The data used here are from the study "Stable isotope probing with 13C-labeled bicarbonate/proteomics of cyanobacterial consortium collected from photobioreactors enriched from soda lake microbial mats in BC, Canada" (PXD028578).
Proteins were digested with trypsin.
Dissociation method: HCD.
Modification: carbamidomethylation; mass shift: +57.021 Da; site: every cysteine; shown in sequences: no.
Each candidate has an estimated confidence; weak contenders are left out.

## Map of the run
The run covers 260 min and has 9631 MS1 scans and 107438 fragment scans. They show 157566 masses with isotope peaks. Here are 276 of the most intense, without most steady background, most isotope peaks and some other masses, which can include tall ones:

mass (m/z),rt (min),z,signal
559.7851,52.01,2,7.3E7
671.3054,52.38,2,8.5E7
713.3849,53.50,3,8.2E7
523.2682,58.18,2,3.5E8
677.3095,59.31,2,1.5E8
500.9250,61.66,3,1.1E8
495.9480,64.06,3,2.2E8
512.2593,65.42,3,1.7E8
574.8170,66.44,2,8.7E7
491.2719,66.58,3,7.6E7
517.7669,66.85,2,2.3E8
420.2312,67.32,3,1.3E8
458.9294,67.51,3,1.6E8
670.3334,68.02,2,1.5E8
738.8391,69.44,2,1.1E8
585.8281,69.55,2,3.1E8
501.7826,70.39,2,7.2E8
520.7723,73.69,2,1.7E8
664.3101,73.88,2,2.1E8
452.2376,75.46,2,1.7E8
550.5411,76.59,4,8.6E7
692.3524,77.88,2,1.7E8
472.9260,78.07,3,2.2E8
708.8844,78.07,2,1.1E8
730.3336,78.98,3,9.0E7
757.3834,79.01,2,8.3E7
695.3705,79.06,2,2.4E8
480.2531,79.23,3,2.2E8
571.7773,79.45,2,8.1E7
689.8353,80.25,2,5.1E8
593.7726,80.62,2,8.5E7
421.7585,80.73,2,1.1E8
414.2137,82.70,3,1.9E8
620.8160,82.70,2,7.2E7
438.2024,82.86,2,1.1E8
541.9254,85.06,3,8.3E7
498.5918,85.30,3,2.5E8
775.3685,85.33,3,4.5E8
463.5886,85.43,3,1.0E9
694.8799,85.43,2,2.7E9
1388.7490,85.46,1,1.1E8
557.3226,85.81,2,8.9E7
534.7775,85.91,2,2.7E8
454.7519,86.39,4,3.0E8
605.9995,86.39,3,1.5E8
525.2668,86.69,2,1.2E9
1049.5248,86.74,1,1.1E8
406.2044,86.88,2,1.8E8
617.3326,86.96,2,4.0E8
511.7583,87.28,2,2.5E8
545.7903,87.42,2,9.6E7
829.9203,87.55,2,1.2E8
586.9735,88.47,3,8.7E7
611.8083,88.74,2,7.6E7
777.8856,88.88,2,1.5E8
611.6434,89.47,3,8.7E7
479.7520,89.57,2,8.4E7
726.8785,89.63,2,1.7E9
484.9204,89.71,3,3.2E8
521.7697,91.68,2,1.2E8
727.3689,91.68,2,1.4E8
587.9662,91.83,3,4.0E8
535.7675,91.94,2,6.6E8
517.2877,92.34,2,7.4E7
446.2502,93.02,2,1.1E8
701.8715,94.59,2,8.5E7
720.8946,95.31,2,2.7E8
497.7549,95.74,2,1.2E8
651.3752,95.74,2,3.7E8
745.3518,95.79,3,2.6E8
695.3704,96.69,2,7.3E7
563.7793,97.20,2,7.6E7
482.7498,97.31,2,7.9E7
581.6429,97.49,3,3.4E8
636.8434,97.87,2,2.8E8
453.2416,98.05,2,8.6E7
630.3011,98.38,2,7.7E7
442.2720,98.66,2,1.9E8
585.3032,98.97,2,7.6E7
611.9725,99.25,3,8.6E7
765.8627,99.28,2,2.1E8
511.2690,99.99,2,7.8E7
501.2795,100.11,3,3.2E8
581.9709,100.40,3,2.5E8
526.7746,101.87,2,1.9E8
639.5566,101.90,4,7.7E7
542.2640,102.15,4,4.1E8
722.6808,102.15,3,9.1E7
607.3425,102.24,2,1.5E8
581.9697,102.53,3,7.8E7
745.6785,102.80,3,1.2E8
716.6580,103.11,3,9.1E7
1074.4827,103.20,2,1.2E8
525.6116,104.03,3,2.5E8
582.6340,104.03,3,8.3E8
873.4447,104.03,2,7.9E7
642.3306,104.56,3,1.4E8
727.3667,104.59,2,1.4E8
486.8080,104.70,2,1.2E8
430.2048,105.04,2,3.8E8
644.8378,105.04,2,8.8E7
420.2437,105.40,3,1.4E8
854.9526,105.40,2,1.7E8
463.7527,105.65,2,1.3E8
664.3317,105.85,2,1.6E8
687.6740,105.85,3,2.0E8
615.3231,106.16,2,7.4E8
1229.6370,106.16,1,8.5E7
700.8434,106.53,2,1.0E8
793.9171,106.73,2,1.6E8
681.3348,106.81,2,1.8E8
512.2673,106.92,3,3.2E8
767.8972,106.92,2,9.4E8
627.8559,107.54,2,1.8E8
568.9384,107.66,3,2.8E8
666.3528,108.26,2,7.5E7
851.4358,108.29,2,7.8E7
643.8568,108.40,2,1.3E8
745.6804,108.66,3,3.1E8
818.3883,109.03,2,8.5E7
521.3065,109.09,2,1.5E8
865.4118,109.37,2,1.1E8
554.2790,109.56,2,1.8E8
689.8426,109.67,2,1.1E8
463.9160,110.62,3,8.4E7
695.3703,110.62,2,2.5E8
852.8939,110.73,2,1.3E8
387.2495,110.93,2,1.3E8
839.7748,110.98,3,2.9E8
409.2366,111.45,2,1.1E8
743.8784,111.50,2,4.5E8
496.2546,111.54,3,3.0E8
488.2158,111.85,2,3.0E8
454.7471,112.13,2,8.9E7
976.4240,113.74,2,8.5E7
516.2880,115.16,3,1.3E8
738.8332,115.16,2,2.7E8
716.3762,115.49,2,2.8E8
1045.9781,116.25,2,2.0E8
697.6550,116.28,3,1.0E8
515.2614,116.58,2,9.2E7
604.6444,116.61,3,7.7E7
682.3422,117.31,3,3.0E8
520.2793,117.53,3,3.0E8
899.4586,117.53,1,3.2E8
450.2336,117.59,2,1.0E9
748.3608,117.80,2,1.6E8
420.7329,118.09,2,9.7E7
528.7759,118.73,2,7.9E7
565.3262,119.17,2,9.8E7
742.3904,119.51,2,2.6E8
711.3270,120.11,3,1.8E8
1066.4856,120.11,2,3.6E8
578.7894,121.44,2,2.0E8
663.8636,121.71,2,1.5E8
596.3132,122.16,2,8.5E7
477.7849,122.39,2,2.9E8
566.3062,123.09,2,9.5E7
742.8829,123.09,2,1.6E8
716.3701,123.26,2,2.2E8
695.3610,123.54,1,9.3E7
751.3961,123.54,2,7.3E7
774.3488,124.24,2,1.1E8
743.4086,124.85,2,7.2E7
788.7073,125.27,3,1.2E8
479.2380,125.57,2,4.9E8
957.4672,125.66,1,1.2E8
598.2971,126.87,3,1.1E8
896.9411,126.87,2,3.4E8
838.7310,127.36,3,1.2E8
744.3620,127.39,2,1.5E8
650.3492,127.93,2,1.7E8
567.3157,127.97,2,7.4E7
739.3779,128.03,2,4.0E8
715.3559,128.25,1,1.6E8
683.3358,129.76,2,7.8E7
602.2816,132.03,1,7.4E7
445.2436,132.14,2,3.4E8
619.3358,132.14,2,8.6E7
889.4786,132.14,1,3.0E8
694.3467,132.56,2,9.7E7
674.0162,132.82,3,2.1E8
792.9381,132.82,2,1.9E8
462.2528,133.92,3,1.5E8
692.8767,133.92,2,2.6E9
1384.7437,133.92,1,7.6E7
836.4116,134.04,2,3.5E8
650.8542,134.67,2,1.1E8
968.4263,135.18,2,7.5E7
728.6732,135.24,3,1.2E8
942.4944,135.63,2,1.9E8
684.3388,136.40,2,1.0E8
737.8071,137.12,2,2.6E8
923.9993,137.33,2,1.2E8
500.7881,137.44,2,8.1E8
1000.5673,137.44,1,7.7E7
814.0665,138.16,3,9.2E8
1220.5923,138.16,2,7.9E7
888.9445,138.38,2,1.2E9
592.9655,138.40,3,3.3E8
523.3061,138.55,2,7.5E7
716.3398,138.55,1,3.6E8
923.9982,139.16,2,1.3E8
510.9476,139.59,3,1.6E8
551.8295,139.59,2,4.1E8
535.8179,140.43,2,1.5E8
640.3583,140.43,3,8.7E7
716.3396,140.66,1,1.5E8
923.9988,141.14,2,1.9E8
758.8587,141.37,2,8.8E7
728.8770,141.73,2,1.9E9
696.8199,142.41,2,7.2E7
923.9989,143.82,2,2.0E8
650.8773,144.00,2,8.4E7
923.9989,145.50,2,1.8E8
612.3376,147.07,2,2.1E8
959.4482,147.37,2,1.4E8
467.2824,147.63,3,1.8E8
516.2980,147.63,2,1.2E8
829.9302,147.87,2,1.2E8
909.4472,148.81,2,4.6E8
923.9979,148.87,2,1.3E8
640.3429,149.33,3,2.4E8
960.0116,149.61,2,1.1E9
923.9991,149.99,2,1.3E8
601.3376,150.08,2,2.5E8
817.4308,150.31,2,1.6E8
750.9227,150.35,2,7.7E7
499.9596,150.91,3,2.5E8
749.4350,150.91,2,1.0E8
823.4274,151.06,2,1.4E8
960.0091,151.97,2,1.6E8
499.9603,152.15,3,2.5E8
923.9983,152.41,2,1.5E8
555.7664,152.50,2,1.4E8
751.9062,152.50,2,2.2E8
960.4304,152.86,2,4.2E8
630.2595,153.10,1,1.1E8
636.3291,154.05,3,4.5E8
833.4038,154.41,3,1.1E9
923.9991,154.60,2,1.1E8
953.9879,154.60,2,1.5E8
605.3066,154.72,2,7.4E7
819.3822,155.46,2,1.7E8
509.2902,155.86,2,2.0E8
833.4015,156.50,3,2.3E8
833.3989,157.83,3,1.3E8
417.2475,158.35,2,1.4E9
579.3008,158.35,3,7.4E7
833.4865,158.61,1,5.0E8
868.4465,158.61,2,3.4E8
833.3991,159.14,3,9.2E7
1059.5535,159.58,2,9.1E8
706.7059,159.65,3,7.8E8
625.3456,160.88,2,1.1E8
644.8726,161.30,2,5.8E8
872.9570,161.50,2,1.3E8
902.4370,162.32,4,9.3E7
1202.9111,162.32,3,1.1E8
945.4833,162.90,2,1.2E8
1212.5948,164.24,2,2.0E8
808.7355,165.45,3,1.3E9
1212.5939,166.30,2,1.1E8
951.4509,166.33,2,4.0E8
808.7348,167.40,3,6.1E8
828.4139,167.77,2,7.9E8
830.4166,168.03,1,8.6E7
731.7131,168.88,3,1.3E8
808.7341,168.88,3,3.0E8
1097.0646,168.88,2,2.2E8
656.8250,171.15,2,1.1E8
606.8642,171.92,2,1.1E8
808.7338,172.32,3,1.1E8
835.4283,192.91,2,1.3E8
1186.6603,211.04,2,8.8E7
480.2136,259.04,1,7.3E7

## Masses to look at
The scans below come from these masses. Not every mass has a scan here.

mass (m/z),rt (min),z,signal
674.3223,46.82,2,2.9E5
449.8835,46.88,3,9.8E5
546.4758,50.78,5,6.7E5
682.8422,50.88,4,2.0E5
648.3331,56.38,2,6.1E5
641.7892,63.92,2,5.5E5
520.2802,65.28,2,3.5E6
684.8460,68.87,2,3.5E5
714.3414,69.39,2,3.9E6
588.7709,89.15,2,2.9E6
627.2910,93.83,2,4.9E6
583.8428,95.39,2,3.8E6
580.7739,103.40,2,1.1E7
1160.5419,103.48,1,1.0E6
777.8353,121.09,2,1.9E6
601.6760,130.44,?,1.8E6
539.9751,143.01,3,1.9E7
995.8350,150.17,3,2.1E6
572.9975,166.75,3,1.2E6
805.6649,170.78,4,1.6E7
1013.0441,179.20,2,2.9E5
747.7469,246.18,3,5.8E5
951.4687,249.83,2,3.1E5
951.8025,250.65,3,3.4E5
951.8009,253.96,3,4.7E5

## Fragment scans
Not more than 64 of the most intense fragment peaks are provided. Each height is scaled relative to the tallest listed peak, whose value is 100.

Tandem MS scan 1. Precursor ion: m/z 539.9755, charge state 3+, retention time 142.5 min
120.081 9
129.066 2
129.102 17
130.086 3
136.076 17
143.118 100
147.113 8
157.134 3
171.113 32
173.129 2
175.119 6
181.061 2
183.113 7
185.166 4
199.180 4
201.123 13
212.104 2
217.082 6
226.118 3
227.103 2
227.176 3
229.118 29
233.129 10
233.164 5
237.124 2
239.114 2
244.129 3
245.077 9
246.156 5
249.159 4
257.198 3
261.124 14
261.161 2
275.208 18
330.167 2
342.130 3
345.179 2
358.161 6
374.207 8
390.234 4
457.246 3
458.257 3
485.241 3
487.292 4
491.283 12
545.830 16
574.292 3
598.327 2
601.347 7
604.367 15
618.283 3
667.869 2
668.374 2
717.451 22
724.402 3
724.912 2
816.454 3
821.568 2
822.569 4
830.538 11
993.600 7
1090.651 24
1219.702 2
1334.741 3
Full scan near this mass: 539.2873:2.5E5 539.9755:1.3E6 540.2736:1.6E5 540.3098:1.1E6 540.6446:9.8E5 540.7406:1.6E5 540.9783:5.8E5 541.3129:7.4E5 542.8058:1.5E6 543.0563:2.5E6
Peptide call: AVLDEPYILLTDKK - 99%
Annotation: y_1-H2O+ at 129.102, y_1-NH3+ at 130.086, imm(Y) at 136.076, a_2+ at 143.118, y_1+ at 147.113, b_2+ at 171.113, IL-CO internal at 199.180, LD-CO internal at 201.123, TD internal at 217.082, EP internal at 227.103, IL internal at 227.176, LD internal at 229.118, PY-CO internal at 233.129, DK internal at 244.129, DE internal at 245.077, y_2-H2O+ at 257.198, PY internal at 261.124, y_2+ at 275.208, LTD internal at 330.167, DEP internal at 342.130, TDK internal at 345.179, LDE internal at 358.161, PYI internal at 374.207, y_3+ at 390.234, PYIL internal at 487.292, y_4+ at 491.283, y_9++ at 545.830, y_10-H2O++ at 601.347, y_5+ at 604.367, y_11++ at 667.869, y_11++ isotope at 668.374, y_6+ at 717.451, y_12++ at 724.402, y_7+ at 830.538, y_8+ at 993.600, y_9+ at 1090.651, y_10+ at 1219.702

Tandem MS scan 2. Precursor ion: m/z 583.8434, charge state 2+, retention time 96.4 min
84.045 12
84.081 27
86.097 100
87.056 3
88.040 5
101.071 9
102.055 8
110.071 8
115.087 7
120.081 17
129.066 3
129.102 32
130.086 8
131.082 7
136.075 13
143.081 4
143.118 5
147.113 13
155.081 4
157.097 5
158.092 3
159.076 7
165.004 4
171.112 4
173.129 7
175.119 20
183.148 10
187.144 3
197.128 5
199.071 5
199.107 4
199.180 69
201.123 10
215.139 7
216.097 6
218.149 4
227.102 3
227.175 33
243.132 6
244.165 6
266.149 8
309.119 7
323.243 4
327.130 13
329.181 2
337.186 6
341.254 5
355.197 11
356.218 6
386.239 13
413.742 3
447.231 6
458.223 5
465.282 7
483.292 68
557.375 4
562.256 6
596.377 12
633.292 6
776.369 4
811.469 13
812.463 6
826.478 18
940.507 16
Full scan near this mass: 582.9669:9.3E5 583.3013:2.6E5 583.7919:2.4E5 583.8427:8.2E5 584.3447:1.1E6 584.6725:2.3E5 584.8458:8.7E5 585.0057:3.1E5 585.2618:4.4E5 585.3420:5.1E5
Peptide call: LLESQLPPAAK - 99%
Annotation: imm(E-H2O) at 84.045, imm(K-NH3) at 84.081, imm(L/I) at 86.097, imm(Q) at 101.071, imm(E) at 102.055, AA-CO internal at 115.087, y_1-H2O+ at 129.102, y_1-NH3+ at 130.086, AA internal at 143.081, y_1+ at 147.113, a_2+ at 199.180, y_2-NH3+ at 201.123, LE-CO internal at 215.139, SQ internal at 216.097, y_2+ at 218.149, b_2+ at 227.175, LE internal at 243.132, PPA internal at 266.149, SQL internal at 329.181, PPAA internal at 337.186, b_3+ at 356.218, y_4+ at 386.239, LESQ internal at 458.223, y_5+ at 483.292, y_6+ at 596.377, y_8+ at 811.469, y_9+ at 940.507

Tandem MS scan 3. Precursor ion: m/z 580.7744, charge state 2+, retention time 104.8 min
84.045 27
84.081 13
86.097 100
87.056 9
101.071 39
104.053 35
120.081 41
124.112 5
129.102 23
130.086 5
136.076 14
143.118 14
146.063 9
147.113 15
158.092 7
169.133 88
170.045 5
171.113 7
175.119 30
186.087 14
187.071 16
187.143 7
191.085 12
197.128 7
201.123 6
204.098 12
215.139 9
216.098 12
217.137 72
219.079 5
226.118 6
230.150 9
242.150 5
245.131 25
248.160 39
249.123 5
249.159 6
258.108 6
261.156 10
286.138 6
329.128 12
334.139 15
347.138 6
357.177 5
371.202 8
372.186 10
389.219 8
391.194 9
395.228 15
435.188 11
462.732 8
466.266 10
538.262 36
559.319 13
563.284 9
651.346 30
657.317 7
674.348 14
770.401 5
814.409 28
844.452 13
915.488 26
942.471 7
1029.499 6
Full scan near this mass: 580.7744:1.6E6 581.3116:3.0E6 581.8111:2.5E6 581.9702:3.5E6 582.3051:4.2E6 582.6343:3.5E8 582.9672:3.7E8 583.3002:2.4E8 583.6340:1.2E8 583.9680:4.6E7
Peptide call: MSQYIFTDR - 99%
Annotation: imm(Q-NH3) at 84.045, imm(L/I) at 86.097, imm(Q) at 101.071, imm(M) at 104.053, imm(F) at 120.081, imm(Y) at 136.076, y_1-NH3+ at 158.092, y_1+ at 175.119, a_2+ at 191.085, b_2+ at 219.079, b_3-H2O+ at 329.128, b_3+ at 347.138, y_3+ at 391.194, y_7-H2O++ at 462.732, y_4+ at 538.262, y_5+ at 651.346, y_6+ at 814.409, y_7+ at 942.471, y_8+ at 1029.499

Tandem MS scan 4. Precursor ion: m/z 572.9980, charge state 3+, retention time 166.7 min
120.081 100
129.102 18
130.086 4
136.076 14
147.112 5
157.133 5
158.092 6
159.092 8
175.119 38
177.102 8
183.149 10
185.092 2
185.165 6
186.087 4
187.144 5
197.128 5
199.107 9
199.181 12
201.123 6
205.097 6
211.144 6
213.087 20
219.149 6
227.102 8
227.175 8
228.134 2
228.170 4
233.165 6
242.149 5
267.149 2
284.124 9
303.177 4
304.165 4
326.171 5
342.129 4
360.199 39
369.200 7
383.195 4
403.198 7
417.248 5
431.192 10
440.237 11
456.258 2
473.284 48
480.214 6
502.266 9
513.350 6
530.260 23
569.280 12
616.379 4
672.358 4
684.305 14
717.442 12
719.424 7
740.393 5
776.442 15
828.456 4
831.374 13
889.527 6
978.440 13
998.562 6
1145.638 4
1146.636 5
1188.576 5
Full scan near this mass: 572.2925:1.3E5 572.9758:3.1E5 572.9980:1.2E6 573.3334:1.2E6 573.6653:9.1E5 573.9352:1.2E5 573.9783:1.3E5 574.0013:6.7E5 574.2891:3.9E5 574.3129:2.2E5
Peptide call: VKFIQPDLGFVLGQR - 99%
Annotation: imm(F) at 120.081, y_1-NH3+ at 158.092, y_1+ at 175.119, GF-CO internal at 177.102, PD-CO internal at 185.092, GQ internal at 186.087, GF internal at 205.097, b_2-NH3+ at 211.144, PD internal at 213.087, b_2+ at 228.170, IQ internal at 242.149, y_2+ at 303.177, GFV internal at 304.165, PDL internal at 326.171, y_3+ at 360.199, PDLG internal at 383.195, LGFV internal at 417.248, y_4-NH3+ at 456.258, y_4+ at 473.284, PDLGF internal at 530.260, b_5+ at 616.379, y_6+ at 719.424, y_7+ at 776.442, b_7+ at 828.456, y_8+ at 889.527, b_9+ at 998.562, b_10+ at 1145.638, b_10+ isotope at 1146.636

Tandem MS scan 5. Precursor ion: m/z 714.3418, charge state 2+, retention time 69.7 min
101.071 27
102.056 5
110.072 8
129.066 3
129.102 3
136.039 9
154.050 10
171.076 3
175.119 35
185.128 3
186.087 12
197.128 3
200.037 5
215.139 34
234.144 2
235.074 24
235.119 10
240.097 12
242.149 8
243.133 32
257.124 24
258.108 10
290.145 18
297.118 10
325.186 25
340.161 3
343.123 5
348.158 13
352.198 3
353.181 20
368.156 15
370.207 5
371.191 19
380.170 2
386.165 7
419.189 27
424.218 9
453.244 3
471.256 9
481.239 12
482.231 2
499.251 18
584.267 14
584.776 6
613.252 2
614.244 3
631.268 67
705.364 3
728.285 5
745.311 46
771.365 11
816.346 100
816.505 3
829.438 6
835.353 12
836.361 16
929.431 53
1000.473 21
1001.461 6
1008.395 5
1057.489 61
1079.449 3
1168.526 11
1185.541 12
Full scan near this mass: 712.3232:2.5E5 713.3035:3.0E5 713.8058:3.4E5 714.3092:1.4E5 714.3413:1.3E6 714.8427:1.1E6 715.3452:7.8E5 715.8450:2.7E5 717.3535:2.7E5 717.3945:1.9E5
Peptide call: LEQGAIANPDEDR - 99%
Annotation: imm(Q) at 101.071, imm(E) at 102.056, GA internal at 129.066, y_1+ at 175.119, AI internal at 185.128, QG internal at 186.087, a_2+ at 215.139, EQ-H2O internal at 240.097, GAI internal at 242.149, b_2+ at 243.133, QGA internal at 257.124, EQ internal at 258.108, y_2+ at 290.145, b_3-H2O+ at 353.181, QGAI internal at 370.207, b_3+ at 371.191, EQGA internal at 386.165, y_3+ at 419.189, a_5+ at 471.256, b_5-H2O+ at 481.239, b_5+ at 499.251, y_11-H2O++ at 584.267, y_5-H2O+ at 613.252, y_5-NH3+ at 614.244, y_5+ at 631.268, y_6-NH3+ at 728.285, y_6+ at 745.311, y_7+ at 816.346, y_8+ at 929.431, y_9+ at 1000.473, y_10+ at 1057.489, y_11-NH3+ at 1168.526, y_11+ at 1185.541

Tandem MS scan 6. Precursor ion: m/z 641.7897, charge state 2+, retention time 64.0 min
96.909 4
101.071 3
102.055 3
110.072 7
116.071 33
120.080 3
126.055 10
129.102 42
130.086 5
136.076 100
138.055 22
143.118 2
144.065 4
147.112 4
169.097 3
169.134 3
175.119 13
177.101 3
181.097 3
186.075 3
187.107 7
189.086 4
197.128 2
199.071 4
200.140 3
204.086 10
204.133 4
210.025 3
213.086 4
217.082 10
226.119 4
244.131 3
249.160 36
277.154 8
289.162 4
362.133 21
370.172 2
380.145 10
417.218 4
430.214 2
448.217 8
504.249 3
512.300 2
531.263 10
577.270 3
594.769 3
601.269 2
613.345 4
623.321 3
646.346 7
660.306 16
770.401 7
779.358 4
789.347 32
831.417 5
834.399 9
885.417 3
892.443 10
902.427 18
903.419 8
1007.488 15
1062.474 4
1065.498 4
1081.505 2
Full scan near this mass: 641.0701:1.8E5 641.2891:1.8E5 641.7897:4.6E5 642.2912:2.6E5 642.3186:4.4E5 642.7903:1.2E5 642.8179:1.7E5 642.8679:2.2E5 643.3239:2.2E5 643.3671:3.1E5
Peptide call: DTYLEENQGGR with an M+1 precursor - 99%
Annotation: imm(Q) at 101.071, imm(E) at 102.055, imm(Y) at 136.076, y_1+ at 175.119, a_2+ at 189.086, b_2-H2O+ at 199.071, b_2+ at 217.082, YL-CO internal at 249.160, YL internal at 277.154, y_3+ at 289.162, b_3-H2O+ at 362.133, b_3+ at 380.145, y_4+ at 417.218, y_5+ at 531.263, y_6+ at 660.306, y_7+ at 789.347, y_8+ at 902.427, y_9+ at 1065.498

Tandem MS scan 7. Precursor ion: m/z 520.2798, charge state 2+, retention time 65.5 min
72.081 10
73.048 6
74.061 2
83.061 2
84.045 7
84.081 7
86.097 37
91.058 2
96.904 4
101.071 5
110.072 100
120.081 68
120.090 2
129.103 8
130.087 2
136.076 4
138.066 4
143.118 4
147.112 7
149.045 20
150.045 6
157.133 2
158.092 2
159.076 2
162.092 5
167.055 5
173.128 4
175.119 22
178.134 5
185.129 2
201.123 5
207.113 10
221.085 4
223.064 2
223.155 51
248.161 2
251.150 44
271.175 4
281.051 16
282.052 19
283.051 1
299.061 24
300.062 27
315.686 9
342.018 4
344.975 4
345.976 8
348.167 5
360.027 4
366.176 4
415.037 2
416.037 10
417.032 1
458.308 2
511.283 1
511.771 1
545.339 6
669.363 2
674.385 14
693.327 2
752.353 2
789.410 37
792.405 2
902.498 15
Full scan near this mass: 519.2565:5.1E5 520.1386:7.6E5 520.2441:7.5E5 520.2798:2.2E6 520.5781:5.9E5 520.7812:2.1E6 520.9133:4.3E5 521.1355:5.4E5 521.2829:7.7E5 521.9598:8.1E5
Peptide call: HLDESGIIR - 99%
Annotation: imm(E-H2O) at 84.045, imm(L/I) at 86.097, imm(H) at 110.072, y_1-NH3+ at 158.092, y_1+ at 175.119, a_2+ at 223.155, b_2+ at 251.150, y_2-NH3+ at 271.175, b_3-H2O+ at 348.167, b_3+ at 366.176, y_4+ at 458.308, p-NH3++ at 511.771, y_5+ at 545.339, y_6+ at 674.385, b_7+ at 752.353, y_7+ at 789.410, y_8+ at 902.498

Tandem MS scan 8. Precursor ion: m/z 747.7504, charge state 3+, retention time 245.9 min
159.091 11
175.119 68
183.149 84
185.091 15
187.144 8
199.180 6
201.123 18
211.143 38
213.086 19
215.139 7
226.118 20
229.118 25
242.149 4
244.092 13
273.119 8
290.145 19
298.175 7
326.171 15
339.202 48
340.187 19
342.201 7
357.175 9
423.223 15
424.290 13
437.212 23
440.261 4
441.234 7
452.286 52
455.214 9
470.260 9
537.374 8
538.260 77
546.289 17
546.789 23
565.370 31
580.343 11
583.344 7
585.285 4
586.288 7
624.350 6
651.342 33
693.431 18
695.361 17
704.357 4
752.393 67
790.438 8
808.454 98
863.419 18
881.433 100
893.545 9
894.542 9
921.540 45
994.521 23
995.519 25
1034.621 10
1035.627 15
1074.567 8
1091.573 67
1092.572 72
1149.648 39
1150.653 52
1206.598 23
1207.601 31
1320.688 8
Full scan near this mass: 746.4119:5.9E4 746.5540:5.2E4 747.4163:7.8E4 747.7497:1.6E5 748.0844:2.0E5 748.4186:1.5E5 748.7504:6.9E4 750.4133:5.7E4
Peptide call: IPQIIQDIIDPIETITFDR with an M+1 precursor - 90%
Annotation: y_1+ at 175.119, a_2+ at 183.149, DP-CO internal at 185.091, TI-CO internal at 187.144, DI-CO internal at 201.123, b_2+ at 211.143, DP internal at 213.086, TI internal at 215.139, PQ internal at 226.118, DI internal at 229.118, QI internal at 242.149, QD internal at 244.092, y_2-NH3+ at 273.119, y_2+ at 290.145, IDP internal at 326.171, b_3+ at 339.202, PIE internal at 340.187, DII internal at 342.201, IQD internal at 357.175, a_4+ at 424.290, y_3+ at 437.212, PIET internal at 441.234, b_4+ at 452.286, DPIE internal at 455.214, IIQD internal at 470.260, a_5+ at 537.374, y_4+ at 538.260, y_9++ at 546.289, y_9++ isotope at 546.789, b_5+ at 565.370, PQIIQ internal at 580.343, y_5+ at 651.342, b_6+ at 693.431, y_6+ at 752.393, b_7-H2O+ at 790.438, b_7+ at 808.454, y_7-H2O+ at 863.419, y_7+ at 881.433, a_8+ at 893.545, a_8+ isotope at 894.542, b_8+ at 921.540, y_8+ at 994.521, y_8+ isotope at 995.519, b_9+ at 1034.621, b_9+ isotope at 1035.627, y_9+ at 1091.573, y_9+ isotope at 1092.572, b_10+ at 1149.648, b_10+ isotope at 1150.653, y_10+ at 1206.598, y_10+ isotope at 1207.601

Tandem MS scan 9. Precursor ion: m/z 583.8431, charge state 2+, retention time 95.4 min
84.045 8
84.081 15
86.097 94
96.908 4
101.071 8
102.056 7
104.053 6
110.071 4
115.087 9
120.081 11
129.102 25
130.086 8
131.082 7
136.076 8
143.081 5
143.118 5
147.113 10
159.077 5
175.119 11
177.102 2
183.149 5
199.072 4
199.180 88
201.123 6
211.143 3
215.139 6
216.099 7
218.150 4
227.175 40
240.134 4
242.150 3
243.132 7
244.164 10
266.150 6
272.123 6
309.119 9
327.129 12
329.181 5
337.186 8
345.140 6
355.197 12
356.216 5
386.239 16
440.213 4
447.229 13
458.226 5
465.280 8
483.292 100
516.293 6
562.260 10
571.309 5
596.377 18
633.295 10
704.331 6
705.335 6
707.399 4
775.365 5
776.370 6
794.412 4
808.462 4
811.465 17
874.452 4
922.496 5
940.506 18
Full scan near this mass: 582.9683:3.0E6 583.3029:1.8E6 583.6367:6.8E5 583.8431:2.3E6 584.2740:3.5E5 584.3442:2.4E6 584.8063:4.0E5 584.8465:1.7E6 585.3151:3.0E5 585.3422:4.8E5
Same precursor as scan 2. The peaks in common include scan 2's b_3+, y_1+, y_2+, y_4+, y_5+, y_6+, y_8+ and y_9+.
Peptide call: LLESQLPPAAK - 99%
Annotation: imm(E-H2O) at 84.045, imm(K-NH3) at 84.081, imm(L/I) at 86.097, imm(Q) at 101.071, imm(E) at 102.056, AA-CO internal at 115.087, y_1-H2O+ at 129.102, y_1-NH3+ at 130.086, AA internal at 143.081, y_1+ at 147.113, LP-CO internal at 183.149, a_2+ at 199.180, y_2-NH3+ at 201.123, LP internal at 211.143, LE-CO internal at 215.139, SQ internal at 216.099, y_2+ at 218.150, b_2+ at 227.175, PAA internal at 240.134, y_5++ at 242.150, LE internal at 243.132, PPA internal at 266.150, ESQ-H2O internal at 327.129, SQL internal at 329.181, PPAA internal at 337.186, ESQ internal at 345.140, b_3+ at 356.216, y_4+ at 386.239, LESQ internal at 458.226, y_5+ at 483.292, b_5+ at 571.309, y_6+ at 596.377, y_7-NH3+ at 707.399, y_8+ at 811.465, y_9-H2O+ at 922.496, y_9+ at 940.506
Another precursor seems to contribute: MKTPLTEAVAAADSQGR/3 at m/z 582.63, with y_1+ at 175.119, y_4+ at 447.229, y_5+ at 562.260, y_6+ at 633.295, y_7+ at 704.331, y_8+ at 775.365

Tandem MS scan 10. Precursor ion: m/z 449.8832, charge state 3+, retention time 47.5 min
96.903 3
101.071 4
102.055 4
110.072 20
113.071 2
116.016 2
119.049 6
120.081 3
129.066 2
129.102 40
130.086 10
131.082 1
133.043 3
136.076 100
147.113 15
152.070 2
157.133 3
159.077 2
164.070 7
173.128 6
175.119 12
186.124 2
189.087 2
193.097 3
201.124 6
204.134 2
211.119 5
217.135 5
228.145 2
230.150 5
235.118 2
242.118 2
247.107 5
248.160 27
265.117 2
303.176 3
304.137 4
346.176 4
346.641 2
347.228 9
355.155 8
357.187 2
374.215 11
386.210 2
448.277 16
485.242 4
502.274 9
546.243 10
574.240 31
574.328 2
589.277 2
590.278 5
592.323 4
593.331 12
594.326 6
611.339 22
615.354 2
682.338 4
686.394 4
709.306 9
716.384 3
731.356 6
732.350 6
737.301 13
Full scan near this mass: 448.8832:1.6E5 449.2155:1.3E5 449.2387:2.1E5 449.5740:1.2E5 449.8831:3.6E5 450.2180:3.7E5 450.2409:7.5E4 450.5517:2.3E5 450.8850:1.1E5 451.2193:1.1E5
Peptide call: ARECGYYTVTK - 99%
Annotation: imm(E) at 102.055, y_1-H2O+ at 129.102, y_1-NH3+ at 130.086, imm(C(cam)) at 133.043, imm(Y) at 136.076, y_1+ at 147.113, TV-CO internal at 173.128, TV internal at 201.124, b_2-NH3+ at 211.119, b_2+ at 228.145, y_2-H2O+ at 230.150, YT-H2O internal at 247.107, y_2+ at 248.160, YT internal at 265.117, y_3+ at 347.228, b_3+ at 357.187, y_4+ at 448.277, a_5+ at 546.243, b_5+ at 574.240, y_5-H2O+ at 593.331, y_5+ at 611.339, a_6+ at 709.306, b_6+ at 737.301

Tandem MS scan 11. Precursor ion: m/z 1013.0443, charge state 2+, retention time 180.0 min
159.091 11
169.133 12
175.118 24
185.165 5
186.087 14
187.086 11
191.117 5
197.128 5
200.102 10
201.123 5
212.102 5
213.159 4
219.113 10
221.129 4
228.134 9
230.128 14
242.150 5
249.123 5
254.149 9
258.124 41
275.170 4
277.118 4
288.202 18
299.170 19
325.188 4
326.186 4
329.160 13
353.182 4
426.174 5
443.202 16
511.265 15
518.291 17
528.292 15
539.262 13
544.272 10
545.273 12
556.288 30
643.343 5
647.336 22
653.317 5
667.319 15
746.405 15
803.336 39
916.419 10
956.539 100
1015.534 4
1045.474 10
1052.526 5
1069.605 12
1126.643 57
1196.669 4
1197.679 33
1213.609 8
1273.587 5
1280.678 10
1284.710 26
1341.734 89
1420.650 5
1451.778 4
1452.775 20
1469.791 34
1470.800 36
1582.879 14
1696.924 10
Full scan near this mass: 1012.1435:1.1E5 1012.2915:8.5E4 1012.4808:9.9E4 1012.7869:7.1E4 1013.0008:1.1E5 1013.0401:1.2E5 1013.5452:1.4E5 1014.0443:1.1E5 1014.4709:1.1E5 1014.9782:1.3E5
Peptide call: AWANLQGSAGLPLVETEIR - 99%
Annotation: imm(W) at 159.091, y_1+ at 175.118, LV-CO internal at 185.165, AN internal at 186.087, LV internal at 213.159, NL internal at 228.134, a_2+ at 230.128, LQ internal at 242.150, b_2+ at 258.124, y_2+ at 288.202, ANL internal at 299.170, b_3+ at 329.160, b_4-NH3+ at 426.174, b_4+ at 443.202, y_4+ at 518.291, a_5+ at 528.292, b_5-NH3+ at 539.262, b_5+ at 556.288, y_5+ at 647.336, b_6-NH3+ at 667.319, y_6+ at 746.405, y_8+ at 956.539, y_10+ at 1126.643, y_11+ at 1197.679, y_12+ at 1284.710, y_13+ at 1341.734, y_14-H2O+ at 1451.778, y_14-NH3+ at 1452.775, y_14+ at 1469.791, y_14+ isotope at 1470.800, y_15+ at 1582.879, y_16+ at 1696.924

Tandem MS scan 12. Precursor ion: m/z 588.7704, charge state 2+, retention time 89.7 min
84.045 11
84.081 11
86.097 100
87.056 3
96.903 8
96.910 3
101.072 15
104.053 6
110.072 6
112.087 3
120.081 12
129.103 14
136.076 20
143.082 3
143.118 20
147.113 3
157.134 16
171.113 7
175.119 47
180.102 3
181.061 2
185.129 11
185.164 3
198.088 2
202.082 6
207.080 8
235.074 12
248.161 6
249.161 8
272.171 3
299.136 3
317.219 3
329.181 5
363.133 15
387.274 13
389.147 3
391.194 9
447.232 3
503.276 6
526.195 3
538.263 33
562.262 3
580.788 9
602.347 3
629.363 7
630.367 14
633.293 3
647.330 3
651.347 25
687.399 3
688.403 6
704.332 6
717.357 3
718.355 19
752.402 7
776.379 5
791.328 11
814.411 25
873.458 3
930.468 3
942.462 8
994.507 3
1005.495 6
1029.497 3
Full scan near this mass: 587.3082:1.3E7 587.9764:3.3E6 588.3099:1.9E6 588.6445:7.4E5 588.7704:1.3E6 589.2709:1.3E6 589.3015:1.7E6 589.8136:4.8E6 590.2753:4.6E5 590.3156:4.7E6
Relative to scan 3, the neutral mass is about 15.99 Da heavier. Recurring here: scan 3's y_1+, y_3+, y_4+, y_5+, y_6+, y_7+ and y_8+. Shifted by that mass: scan 3's b_2+ to 235.074, b_3+ to 363.133.
Peptide call: M(+15.99)SQYIFTDR - 99%
Annotation: imm(Q-NH3) at 84.045, imm(L/I) at 86.097, imm(Q) at 101.072, imm(M) at 104.053, imm(R-NH3) at 112.087, imm(F) at 120.081, imm(Y) at 136.076, y_1+ at 175.119, a_2+ at 207.080, b_2+ at 235.074, b_3-CH4SO+ at 299.136, b_3+ at 363.133, y_3+ at 391.194, b_4+ at 526.195, y_4+ at 538.263, y_5+ at 651.347, y_6+ at 814.411, y_7+ at 942.462, y_8+ at 1029.497

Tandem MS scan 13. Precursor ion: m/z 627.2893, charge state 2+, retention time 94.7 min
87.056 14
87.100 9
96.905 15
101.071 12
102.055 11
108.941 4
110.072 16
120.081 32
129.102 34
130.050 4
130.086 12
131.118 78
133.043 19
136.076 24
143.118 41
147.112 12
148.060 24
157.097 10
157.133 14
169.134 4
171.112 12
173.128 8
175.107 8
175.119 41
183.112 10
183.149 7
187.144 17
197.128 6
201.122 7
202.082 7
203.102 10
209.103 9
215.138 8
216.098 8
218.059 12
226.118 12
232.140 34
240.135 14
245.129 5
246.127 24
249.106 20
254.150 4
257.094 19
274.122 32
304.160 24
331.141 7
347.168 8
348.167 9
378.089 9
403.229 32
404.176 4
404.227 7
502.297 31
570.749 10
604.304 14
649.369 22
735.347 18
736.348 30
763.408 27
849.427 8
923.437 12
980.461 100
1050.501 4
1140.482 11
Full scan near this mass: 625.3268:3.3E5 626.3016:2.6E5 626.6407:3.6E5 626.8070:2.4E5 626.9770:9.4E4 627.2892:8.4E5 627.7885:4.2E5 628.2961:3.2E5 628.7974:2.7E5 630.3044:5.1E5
Peptide call: LCGCNFVVER - 99%
Annotation: imm(N) at 87.056, imm(E) at 102.055, imm(F) at 120.081, imm(C(cam)) at 133.043, y_1+ at 175.119, a_2+ at 246.127, b_2+ at 274.122, y_2+ at 304.160, b_3+ at 331.141, CGC internal at 378.089, y_3+ at 403.229, y_4+ at 502.297, y_9++ at 570.749, y_5+ at 649.369, y_6+ at 763.408, y_7+ at 923.437, y_8+ at 980.461, y_9+ at 1140.482

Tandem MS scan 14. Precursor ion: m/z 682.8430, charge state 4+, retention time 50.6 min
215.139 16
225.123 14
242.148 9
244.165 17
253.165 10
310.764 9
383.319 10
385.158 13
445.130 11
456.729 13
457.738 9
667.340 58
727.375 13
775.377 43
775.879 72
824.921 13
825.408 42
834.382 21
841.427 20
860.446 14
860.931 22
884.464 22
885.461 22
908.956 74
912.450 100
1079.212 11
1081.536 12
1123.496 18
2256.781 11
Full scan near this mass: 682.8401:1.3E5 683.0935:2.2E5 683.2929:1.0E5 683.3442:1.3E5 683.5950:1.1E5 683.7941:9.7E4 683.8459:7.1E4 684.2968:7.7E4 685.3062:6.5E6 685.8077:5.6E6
Peptide call: IRQEAENAPAVSEPARPSGSGPNTHR - 90%
Annotation: b_2-NH3+ at 253.165, b_8++ at 456.729, y_13++ at 667.340, b_6+ at 727.375, y_15++ at 775.377, y_15++ isotope at 775.879, y_16++ at 824.921, y_8+ at 825.408, b_7+ at 841.427, b_16++ at 860.446, a_8+ at 884.464, a_8+ isotope at 885.461, b_17++ at 908.956, b_8+ at 912.450

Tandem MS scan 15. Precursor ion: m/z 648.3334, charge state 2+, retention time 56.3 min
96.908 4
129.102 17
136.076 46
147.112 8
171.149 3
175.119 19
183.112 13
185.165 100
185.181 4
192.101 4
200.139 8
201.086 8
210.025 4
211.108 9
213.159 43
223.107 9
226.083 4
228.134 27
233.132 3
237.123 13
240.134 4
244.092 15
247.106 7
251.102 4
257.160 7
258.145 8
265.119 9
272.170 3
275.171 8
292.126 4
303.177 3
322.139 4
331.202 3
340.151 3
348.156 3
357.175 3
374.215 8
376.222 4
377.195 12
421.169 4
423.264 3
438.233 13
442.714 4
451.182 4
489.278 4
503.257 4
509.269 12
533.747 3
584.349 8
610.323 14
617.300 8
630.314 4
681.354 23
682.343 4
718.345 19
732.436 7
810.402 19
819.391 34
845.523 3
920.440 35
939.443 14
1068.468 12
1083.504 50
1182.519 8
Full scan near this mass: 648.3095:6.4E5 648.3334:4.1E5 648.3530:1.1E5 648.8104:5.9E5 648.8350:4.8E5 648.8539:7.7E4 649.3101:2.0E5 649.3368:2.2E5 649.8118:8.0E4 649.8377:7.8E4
Peptide call: VIYTTTNEAQR - 99%
Annotation: imm(Y) at 136.076, y_1+ at 175.119, a_2+ at 185.165, EA internal at 201.086, b_2+ at 213.159, NE-H2O internal at 226.083, YT-CO internal at 237.123, NE internal at 244.092, YT-H2O internal at 247.106, YT internal at 265.119, y_2+ at 303.177, y_3+ at 374.215, b_3+ at 376.222, y_4+ at 503.257, y_9-NH3++ at 533.747, y_5+ at 617.300, y_6+ at 718.345, y_7+ at 819.391, y_8+ at 920.440, y_9+ at 1083.504
Another precursor seems to contribute: INEEEATAYQK/2 at m/z 648.31, with y_1+ at 147.112, b_2+ at 228.134, y_2+ at 275.171, b_3+ at 357.175, y_3+ at 438.233, y_4+ at 509.269, y_6+ at 681.354, y_7+ at 810.402, y_8+ at 939.443, y_10+ at 1182.519

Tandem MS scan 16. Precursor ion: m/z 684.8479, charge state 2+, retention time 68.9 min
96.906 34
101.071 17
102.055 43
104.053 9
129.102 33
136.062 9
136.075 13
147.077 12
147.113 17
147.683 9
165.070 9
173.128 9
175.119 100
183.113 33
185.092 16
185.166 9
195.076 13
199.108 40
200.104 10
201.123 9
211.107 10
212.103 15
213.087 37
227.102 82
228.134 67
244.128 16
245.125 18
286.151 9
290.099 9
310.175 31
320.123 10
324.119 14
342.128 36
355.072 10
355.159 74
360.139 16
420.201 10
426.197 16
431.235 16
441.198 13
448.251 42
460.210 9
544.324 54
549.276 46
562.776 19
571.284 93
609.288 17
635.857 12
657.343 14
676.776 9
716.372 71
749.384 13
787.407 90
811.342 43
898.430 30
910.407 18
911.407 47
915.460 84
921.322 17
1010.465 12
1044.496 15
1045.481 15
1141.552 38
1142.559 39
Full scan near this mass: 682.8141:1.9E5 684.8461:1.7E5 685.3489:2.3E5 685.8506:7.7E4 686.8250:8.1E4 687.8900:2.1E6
Peptide call: LNPEQAGDIQQR - 99%
Annotation: imm(Q) at 101.071, imm(E) at 102.055, y_1+ at 175.119, b_2-NH3+ at 211.107, b_2+ at 228.134, y_2-NH3+ at 286.151, PEQ internal at 355.159, PEQA internal at 426.197, y_3+ at 431.235, y_4+ at 544.324, y_10-NH3++ at 562.776, y_10++ at 571.284, y_6+ at 716.372, y_7+ at 787.407, y_8-NH3+ at 898.430, y_8+ at 915.460, y_9+ at 1044.496, y_10+ at 1141.552, y_10+ isotope at 1142.559

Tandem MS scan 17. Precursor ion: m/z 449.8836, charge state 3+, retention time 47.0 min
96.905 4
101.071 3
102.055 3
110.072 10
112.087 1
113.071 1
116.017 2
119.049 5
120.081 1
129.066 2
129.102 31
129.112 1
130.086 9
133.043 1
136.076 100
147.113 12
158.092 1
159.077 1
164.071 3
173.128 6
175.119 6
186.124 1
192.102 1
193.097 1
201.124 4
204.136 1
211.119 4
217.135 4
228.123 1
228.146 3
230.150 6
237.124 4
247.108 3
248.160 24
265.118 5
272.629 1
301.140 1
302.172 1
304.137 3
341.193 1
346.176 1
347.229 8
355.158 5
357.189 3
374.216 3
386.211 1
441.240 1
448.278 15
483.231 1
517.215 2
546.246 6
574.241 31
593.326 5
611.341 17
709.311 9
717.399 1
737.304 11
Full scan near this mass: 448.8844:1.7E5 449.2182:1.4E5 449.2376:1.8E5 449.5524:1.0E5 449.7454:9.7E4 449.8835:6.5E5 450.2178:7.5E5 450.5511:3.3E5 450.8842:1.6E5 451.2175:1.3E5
The same precursor as scan 10. The peaks in common include that scan's b_3+, b_5+, b_6+, y_1+, y_2+, y_3+, y_4+ and y_5+.
Peptide call: ARECGYYTVTK - 99%
Annotation: imm(E) at 102.055, imm(R-NH3) at 112.087, y_1-H2O+ at 129.102, imm(R) at 129.112, y_1-NH3+ at 130.086, imm(C(cam)) at 133.043, imm(Y) at 136.076, y_1+ at 147.113, TV-CO internal at 173.128, TV internal at 201.124, b_2-NH3+ at 211.119, b_2+ at 228.146, y_2-H2O+ at 230.150, YT-CO internal at 237.124, YT-H2O internal at 247.108, y_2+ at 248.160, YT internal at 265.118, TVT internal at 302.172, y_3+ at 347.229, b_3+ at 357.189, y_4+ at 448.278, b_4+ at 517.215, a_5+ at 546.246, b_5+ at 574.241, y_5-H2O+ at 593.326, y_5+ at 611.341, a_6+ at 709.311, b_6+ at 737.304

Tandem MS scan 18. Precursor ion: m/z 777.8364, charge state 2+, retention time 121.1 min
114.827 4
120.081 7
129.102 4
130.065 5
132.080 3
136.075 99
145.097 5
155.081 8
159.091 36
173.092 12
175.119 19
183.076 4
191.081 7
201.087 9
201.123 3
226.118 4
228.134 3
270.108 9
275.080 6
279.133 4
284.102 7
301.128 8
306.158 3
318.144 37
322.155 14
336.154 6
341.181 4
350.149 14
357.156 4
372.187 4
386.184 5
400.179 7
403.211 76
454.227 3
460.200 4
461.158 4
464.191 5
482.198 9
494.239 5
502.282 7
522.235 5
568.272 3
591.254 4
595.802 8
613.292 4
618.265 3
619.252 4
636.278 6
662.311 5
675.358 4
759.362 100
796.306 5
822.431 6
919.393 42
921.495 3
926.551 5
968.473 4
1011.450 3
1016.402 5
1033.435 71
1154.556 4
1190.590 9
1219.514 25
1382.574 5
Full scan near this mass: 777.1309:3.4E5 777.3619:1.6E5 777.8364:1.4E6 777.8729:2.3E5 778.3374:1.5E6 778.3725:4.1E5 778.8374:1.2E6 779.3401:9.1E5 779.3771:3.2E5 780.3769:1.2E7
Peptide call: ATYWNCPCVPMR - 99%
Annotation: imm(Y) at 136.075, a_2+ at 145.097, b_2-H2O+ at 155.081, imm(W) at 159.091, b_2+ at 173.092, y_1+ at 175.119, NC internal at 275.080, WN internal at 301.128, y_2+ at 306.158, b_3-H2O+ at 318.144, YW-CO internal at 322.155, b_3+ at 336.154, YW internal at 350.149, PCV internal at 357.156, y_3-NH3+ at 386.184, y_3+ at 403.211, y_7++ at 460.200, WNC internal at 461.158, YWN internal at 464.191, a_4+ at 494.239, y_4+ at 502.282, b_4+ at 522.235, b_5-H2O+ at 618.265, b_5-NH3+ at 619.252, b_5+ at 636.278, y_5+ at 662.311, y_6+ at 759.362, b_6+ at 796.306, y_7+ at 919.393, y_8-NH3+ at 1016.402, y_8+ at 1033.435, y_9+ at 1219.514, y_10+ at 1382.574

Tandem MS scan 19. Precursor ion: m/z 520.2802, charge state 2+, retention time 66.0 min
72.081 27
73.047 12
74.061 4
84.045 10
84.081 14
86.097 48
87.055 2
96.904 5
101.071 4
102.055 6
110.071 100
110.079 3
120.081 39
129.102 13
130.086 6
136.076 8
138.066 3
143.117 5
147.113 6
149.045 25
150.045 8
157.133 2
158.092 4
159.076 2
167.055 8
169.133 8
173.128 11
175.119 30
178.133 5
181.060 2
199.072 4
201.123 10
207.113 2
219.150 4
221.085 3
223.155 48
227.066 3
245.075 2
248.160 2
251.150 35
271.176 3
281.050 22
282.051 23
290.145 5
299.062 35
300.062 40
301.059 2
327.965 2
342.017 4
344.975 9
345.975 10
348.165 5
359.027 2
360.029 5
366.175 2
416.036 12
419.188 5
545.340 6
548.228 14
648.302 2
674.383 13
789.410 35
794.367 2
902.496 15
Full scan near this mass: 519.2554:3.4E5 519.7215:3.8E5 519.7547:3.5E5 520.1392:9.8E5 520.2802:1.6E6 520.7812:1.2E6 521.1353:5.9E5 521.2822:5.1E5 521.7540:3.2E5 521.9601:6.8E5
The same precursor as scan 7. The peaks in common include scan 7's b_2+, b_3+, y_1+, y_5+, y_6+, y_7+ and y_8+.
Peptide call: HLDESGIIR - 99%
Annotation: imm(E-H2O) at 84.045, imm(L/I) at 86.097, imm(E) at 102.055, imm(H) at 110.071, y_1-NH3+ at 158.092, y_1+ at 175.119, a_2+ at 223.155, DE-H2O internal at 227.066, DE internal at 245.075, b_2+ at 251.150, y_2-NH3+ at 271.176, b_3-H2O+ at 348.165, b_3+ at 366.175, y_5+ at 545.340, y_6+ at 674.383, y_7+ at 789.410, y_8+ at 902.496

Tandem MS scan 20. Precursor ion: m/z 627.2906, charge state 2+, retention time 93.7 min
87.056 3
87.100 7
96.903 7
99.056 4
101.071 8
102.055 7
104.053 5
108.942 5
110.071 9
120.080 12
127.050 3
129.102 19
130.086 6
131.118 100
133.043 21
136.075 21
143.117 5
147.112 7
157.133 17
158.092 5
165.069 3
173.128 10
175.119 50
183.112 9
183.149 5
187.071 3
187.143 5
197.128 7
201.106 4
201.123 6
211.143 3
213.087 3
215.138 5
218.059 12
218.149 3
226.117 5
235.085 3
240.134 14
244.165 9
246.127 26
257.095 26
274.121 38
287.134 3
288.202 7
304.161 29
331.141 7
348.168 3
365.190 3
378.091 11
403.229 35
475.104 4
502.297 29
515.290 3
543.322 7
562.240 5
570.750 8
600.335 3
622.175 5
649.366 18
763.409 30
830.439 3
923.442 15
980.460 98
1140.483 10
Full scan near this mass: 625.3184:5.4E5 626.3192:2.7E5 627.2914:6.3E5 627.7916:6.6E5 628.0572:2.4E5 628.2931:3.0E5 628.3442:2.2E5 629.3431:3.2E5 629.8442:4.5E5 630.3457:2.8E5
The same precursor as scan 13. Shared peaks include that scan's y_3+, y_4+, y_5+, y_6+, y_7+, y_8+, y_9+ and y_9++.
Peptide call: LCGCNFVVER - 99%
Annotation: imm(N) at 87.056, imm(E) at 102.055, imm(F) at 120.080, imm(C(cam)) at 133.043, y_1-NH3+ at 158.092, y_1+ at 175.119, CG internal at 218.059, a_2+ at 246.127, b_2+ at 274.121, y_2-NH3+ at 287.134, y_2+ at 304.161, b_3+ at 331.141, CGC internal at 378.091, y_3+ at 403.229, y_4+ at 502.297, y_9-NH3++ at 562.240, y_9++ at 570.750, y_5+ at 649.366, y_6+ at 763.409, y_7+ at 923.442, y_8+ at 980.460, y_9+ at 1140.483

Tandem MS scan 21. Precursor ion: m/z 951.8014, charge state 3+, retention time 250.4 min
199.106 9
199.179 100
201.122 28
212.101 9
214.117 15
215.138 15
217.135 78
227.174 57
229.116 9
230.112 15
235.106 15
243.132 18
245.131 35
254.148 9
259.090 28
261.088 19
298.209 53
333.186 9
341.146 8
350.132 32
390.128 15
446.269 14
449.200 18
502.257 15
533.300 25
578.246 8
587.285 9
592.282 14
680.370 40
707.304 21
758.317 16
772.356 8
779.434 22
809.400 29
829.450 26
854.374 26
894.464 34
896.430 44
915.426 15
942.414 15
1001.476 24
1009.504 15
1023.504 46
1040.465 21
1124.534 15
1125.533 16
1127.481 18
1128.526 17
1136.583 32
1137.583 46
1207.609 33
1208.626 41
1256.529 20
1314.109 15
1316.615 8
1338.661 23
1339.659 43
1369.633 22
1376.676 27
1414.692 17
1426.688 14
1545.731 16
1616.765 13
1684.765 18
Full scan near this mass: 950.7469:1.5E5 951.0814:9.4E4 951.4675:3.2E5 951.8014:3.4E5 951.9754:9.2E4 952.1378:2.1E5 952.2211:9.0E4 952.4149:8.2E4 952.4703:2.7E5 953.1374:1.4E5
Peptide call: LIALYDDNHISIDGSTDISFTEDVAK with an M+1 precursor - 85%
Annotation: a_2+ at 199.179, y_2-NH3+ at 201.122, b_2+ at 227.174, b_3+ at 298.209, y_7+ at 809.400, y_8+ at 896.430, y_9+ at 1009.504, y_10+ at 1124.534, y_10+ isotope at 1125.533, y_13+ at 1369.633, p++ at 1426.688, y_16+ at 1684.765

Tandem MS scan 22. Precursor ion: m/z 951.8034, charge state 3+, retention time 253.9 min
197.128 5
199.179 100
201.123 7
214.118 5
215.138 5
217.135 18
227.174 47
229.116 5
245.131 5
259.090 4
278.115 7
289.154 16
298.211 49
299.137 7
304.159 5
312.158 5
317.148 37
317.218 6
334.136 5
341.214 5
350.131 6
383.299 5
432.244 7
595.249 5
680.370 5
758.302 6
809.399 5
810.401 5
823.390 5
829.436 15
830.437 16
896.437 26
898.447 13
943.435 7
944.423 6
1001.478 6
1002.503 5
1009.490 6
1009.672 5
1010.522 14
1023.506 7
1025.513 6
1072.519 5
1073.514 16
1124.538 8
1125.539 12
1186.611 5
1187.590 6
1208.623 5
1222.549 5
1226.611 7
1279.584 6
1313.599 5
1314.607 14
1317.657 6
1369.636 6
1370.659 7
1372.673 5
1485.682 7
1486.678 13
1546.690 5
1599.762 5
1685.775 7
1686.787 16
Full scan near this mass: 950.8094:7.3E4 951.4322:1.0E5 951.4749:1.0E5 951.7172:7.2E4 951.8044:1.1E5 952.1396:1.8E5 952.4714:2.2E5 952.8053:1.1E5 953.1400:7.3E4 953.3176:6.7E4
Peptide call: LIALYDDNHISIDGSTDISFTEDVAK with an M+1 precursor - 90%
Annotation: a_2+ at 199.179, y_2-NH3+ at 201.123, b_2+ at 227.174, ID internal at 229.116, b_3+ at 298.211, y_3+ at 317.218, y_4+ at 432.244, y_7+ at 809.399, y_7+ isotope at 810.401, y_8+ at 896.437, y_10+ at 1124.538, y_10+ isotope at 1125.539, y_24++ at 1313.599, y_13+ at 1369.636

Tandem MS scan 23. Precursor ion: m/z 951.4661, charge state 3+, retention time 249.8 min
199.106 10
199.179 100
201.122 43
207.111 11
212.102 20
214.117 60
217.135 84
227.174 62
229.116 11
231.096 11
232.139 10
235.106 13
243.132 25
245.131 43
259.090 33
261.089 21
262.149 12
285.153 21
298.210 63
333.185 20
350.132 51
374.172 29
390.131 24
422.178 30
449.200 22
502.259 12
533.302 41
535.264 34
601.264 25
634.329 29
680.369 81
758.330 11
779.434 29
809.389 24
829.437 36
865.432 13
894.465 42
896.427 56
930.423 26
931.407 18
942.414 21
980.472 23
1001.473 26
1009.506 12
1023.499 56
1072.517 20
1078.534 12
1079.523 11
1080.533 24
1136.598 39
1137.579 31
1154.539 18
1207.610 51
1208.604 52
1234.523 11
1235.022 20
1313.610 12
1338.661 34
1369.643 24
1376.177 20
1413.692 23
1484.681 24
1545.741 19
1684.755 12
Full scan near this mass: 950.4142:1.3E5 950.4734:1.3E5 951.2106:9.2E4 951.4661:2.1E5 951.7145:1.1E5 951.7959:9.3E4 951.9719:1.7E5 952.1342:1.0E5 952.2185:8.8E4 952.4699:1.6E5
Peptide call: LIALYDDNHISIDGSTDISFTEDVAK - 90%
Annotation: a_2+ at 199.179, y_2-NH3+ at 201.122, b_2+ at 227.174, b_3+ at 298.210, y_7+ at 809.389, y_8+ at 896.427, y_9+ at 1009.506, y_24++ at 1313.610, y_13+ at 1369.643, y_14+ at 1484.681, y_16+ at 1684.755

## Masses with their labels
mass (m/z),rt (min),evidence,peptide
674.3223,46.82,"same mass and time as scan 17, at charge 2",ARECGYYTVTK
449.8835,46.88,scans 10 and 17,ARECGYYTVTK
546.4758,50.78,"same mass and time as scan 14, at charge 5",IRQEAENAPAVSEPARPSGSGPNTHR
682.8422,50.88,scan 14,IRQEAENAPAVSEPARPSGSGPNTHR
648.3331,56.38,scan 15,VIYTTTNEAQR
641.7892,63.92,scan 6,DTYLEENQGGR with an M+1 precursor
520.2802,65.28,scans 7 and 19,HLDESGIIR
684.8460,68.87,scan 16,LNPEQAGDIQQR
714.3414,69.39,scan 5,LEQGAIANPDEDR
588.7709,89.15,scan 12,M(+15.99)SQYIFTDR
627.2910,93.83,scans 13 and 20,LCGCNFVVER
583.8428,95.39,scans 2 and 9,LLESQLPPAAK
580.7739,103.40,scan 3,MSQYIFTDR
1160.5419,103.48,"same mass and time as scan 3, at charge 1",MSQYIFTDR
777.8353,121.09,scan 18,ATYWNCPCVPMR
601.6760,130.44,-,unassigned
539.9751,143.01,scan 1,AVLDEPYILLTDKK
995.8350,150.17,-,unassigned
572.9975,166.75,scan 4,VKFIQPDLGFVLGQR
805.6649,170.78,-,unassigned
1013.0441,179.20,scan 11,AWANLQGSAGLPLVETEIR
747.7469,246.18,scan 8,IPQIIQDIIDPIETITFDR with an M+1 precursor
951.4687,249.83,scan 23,LIALYDDNHISIDGSTDISFTEDVAK
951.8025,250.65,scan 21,LIALYDDNHISIDGSTDISFTEDVAK with an M+1 precursor
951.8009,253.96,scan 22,LIALYDDNHISIDGSTDISFTEDVAK with an M+1 precursor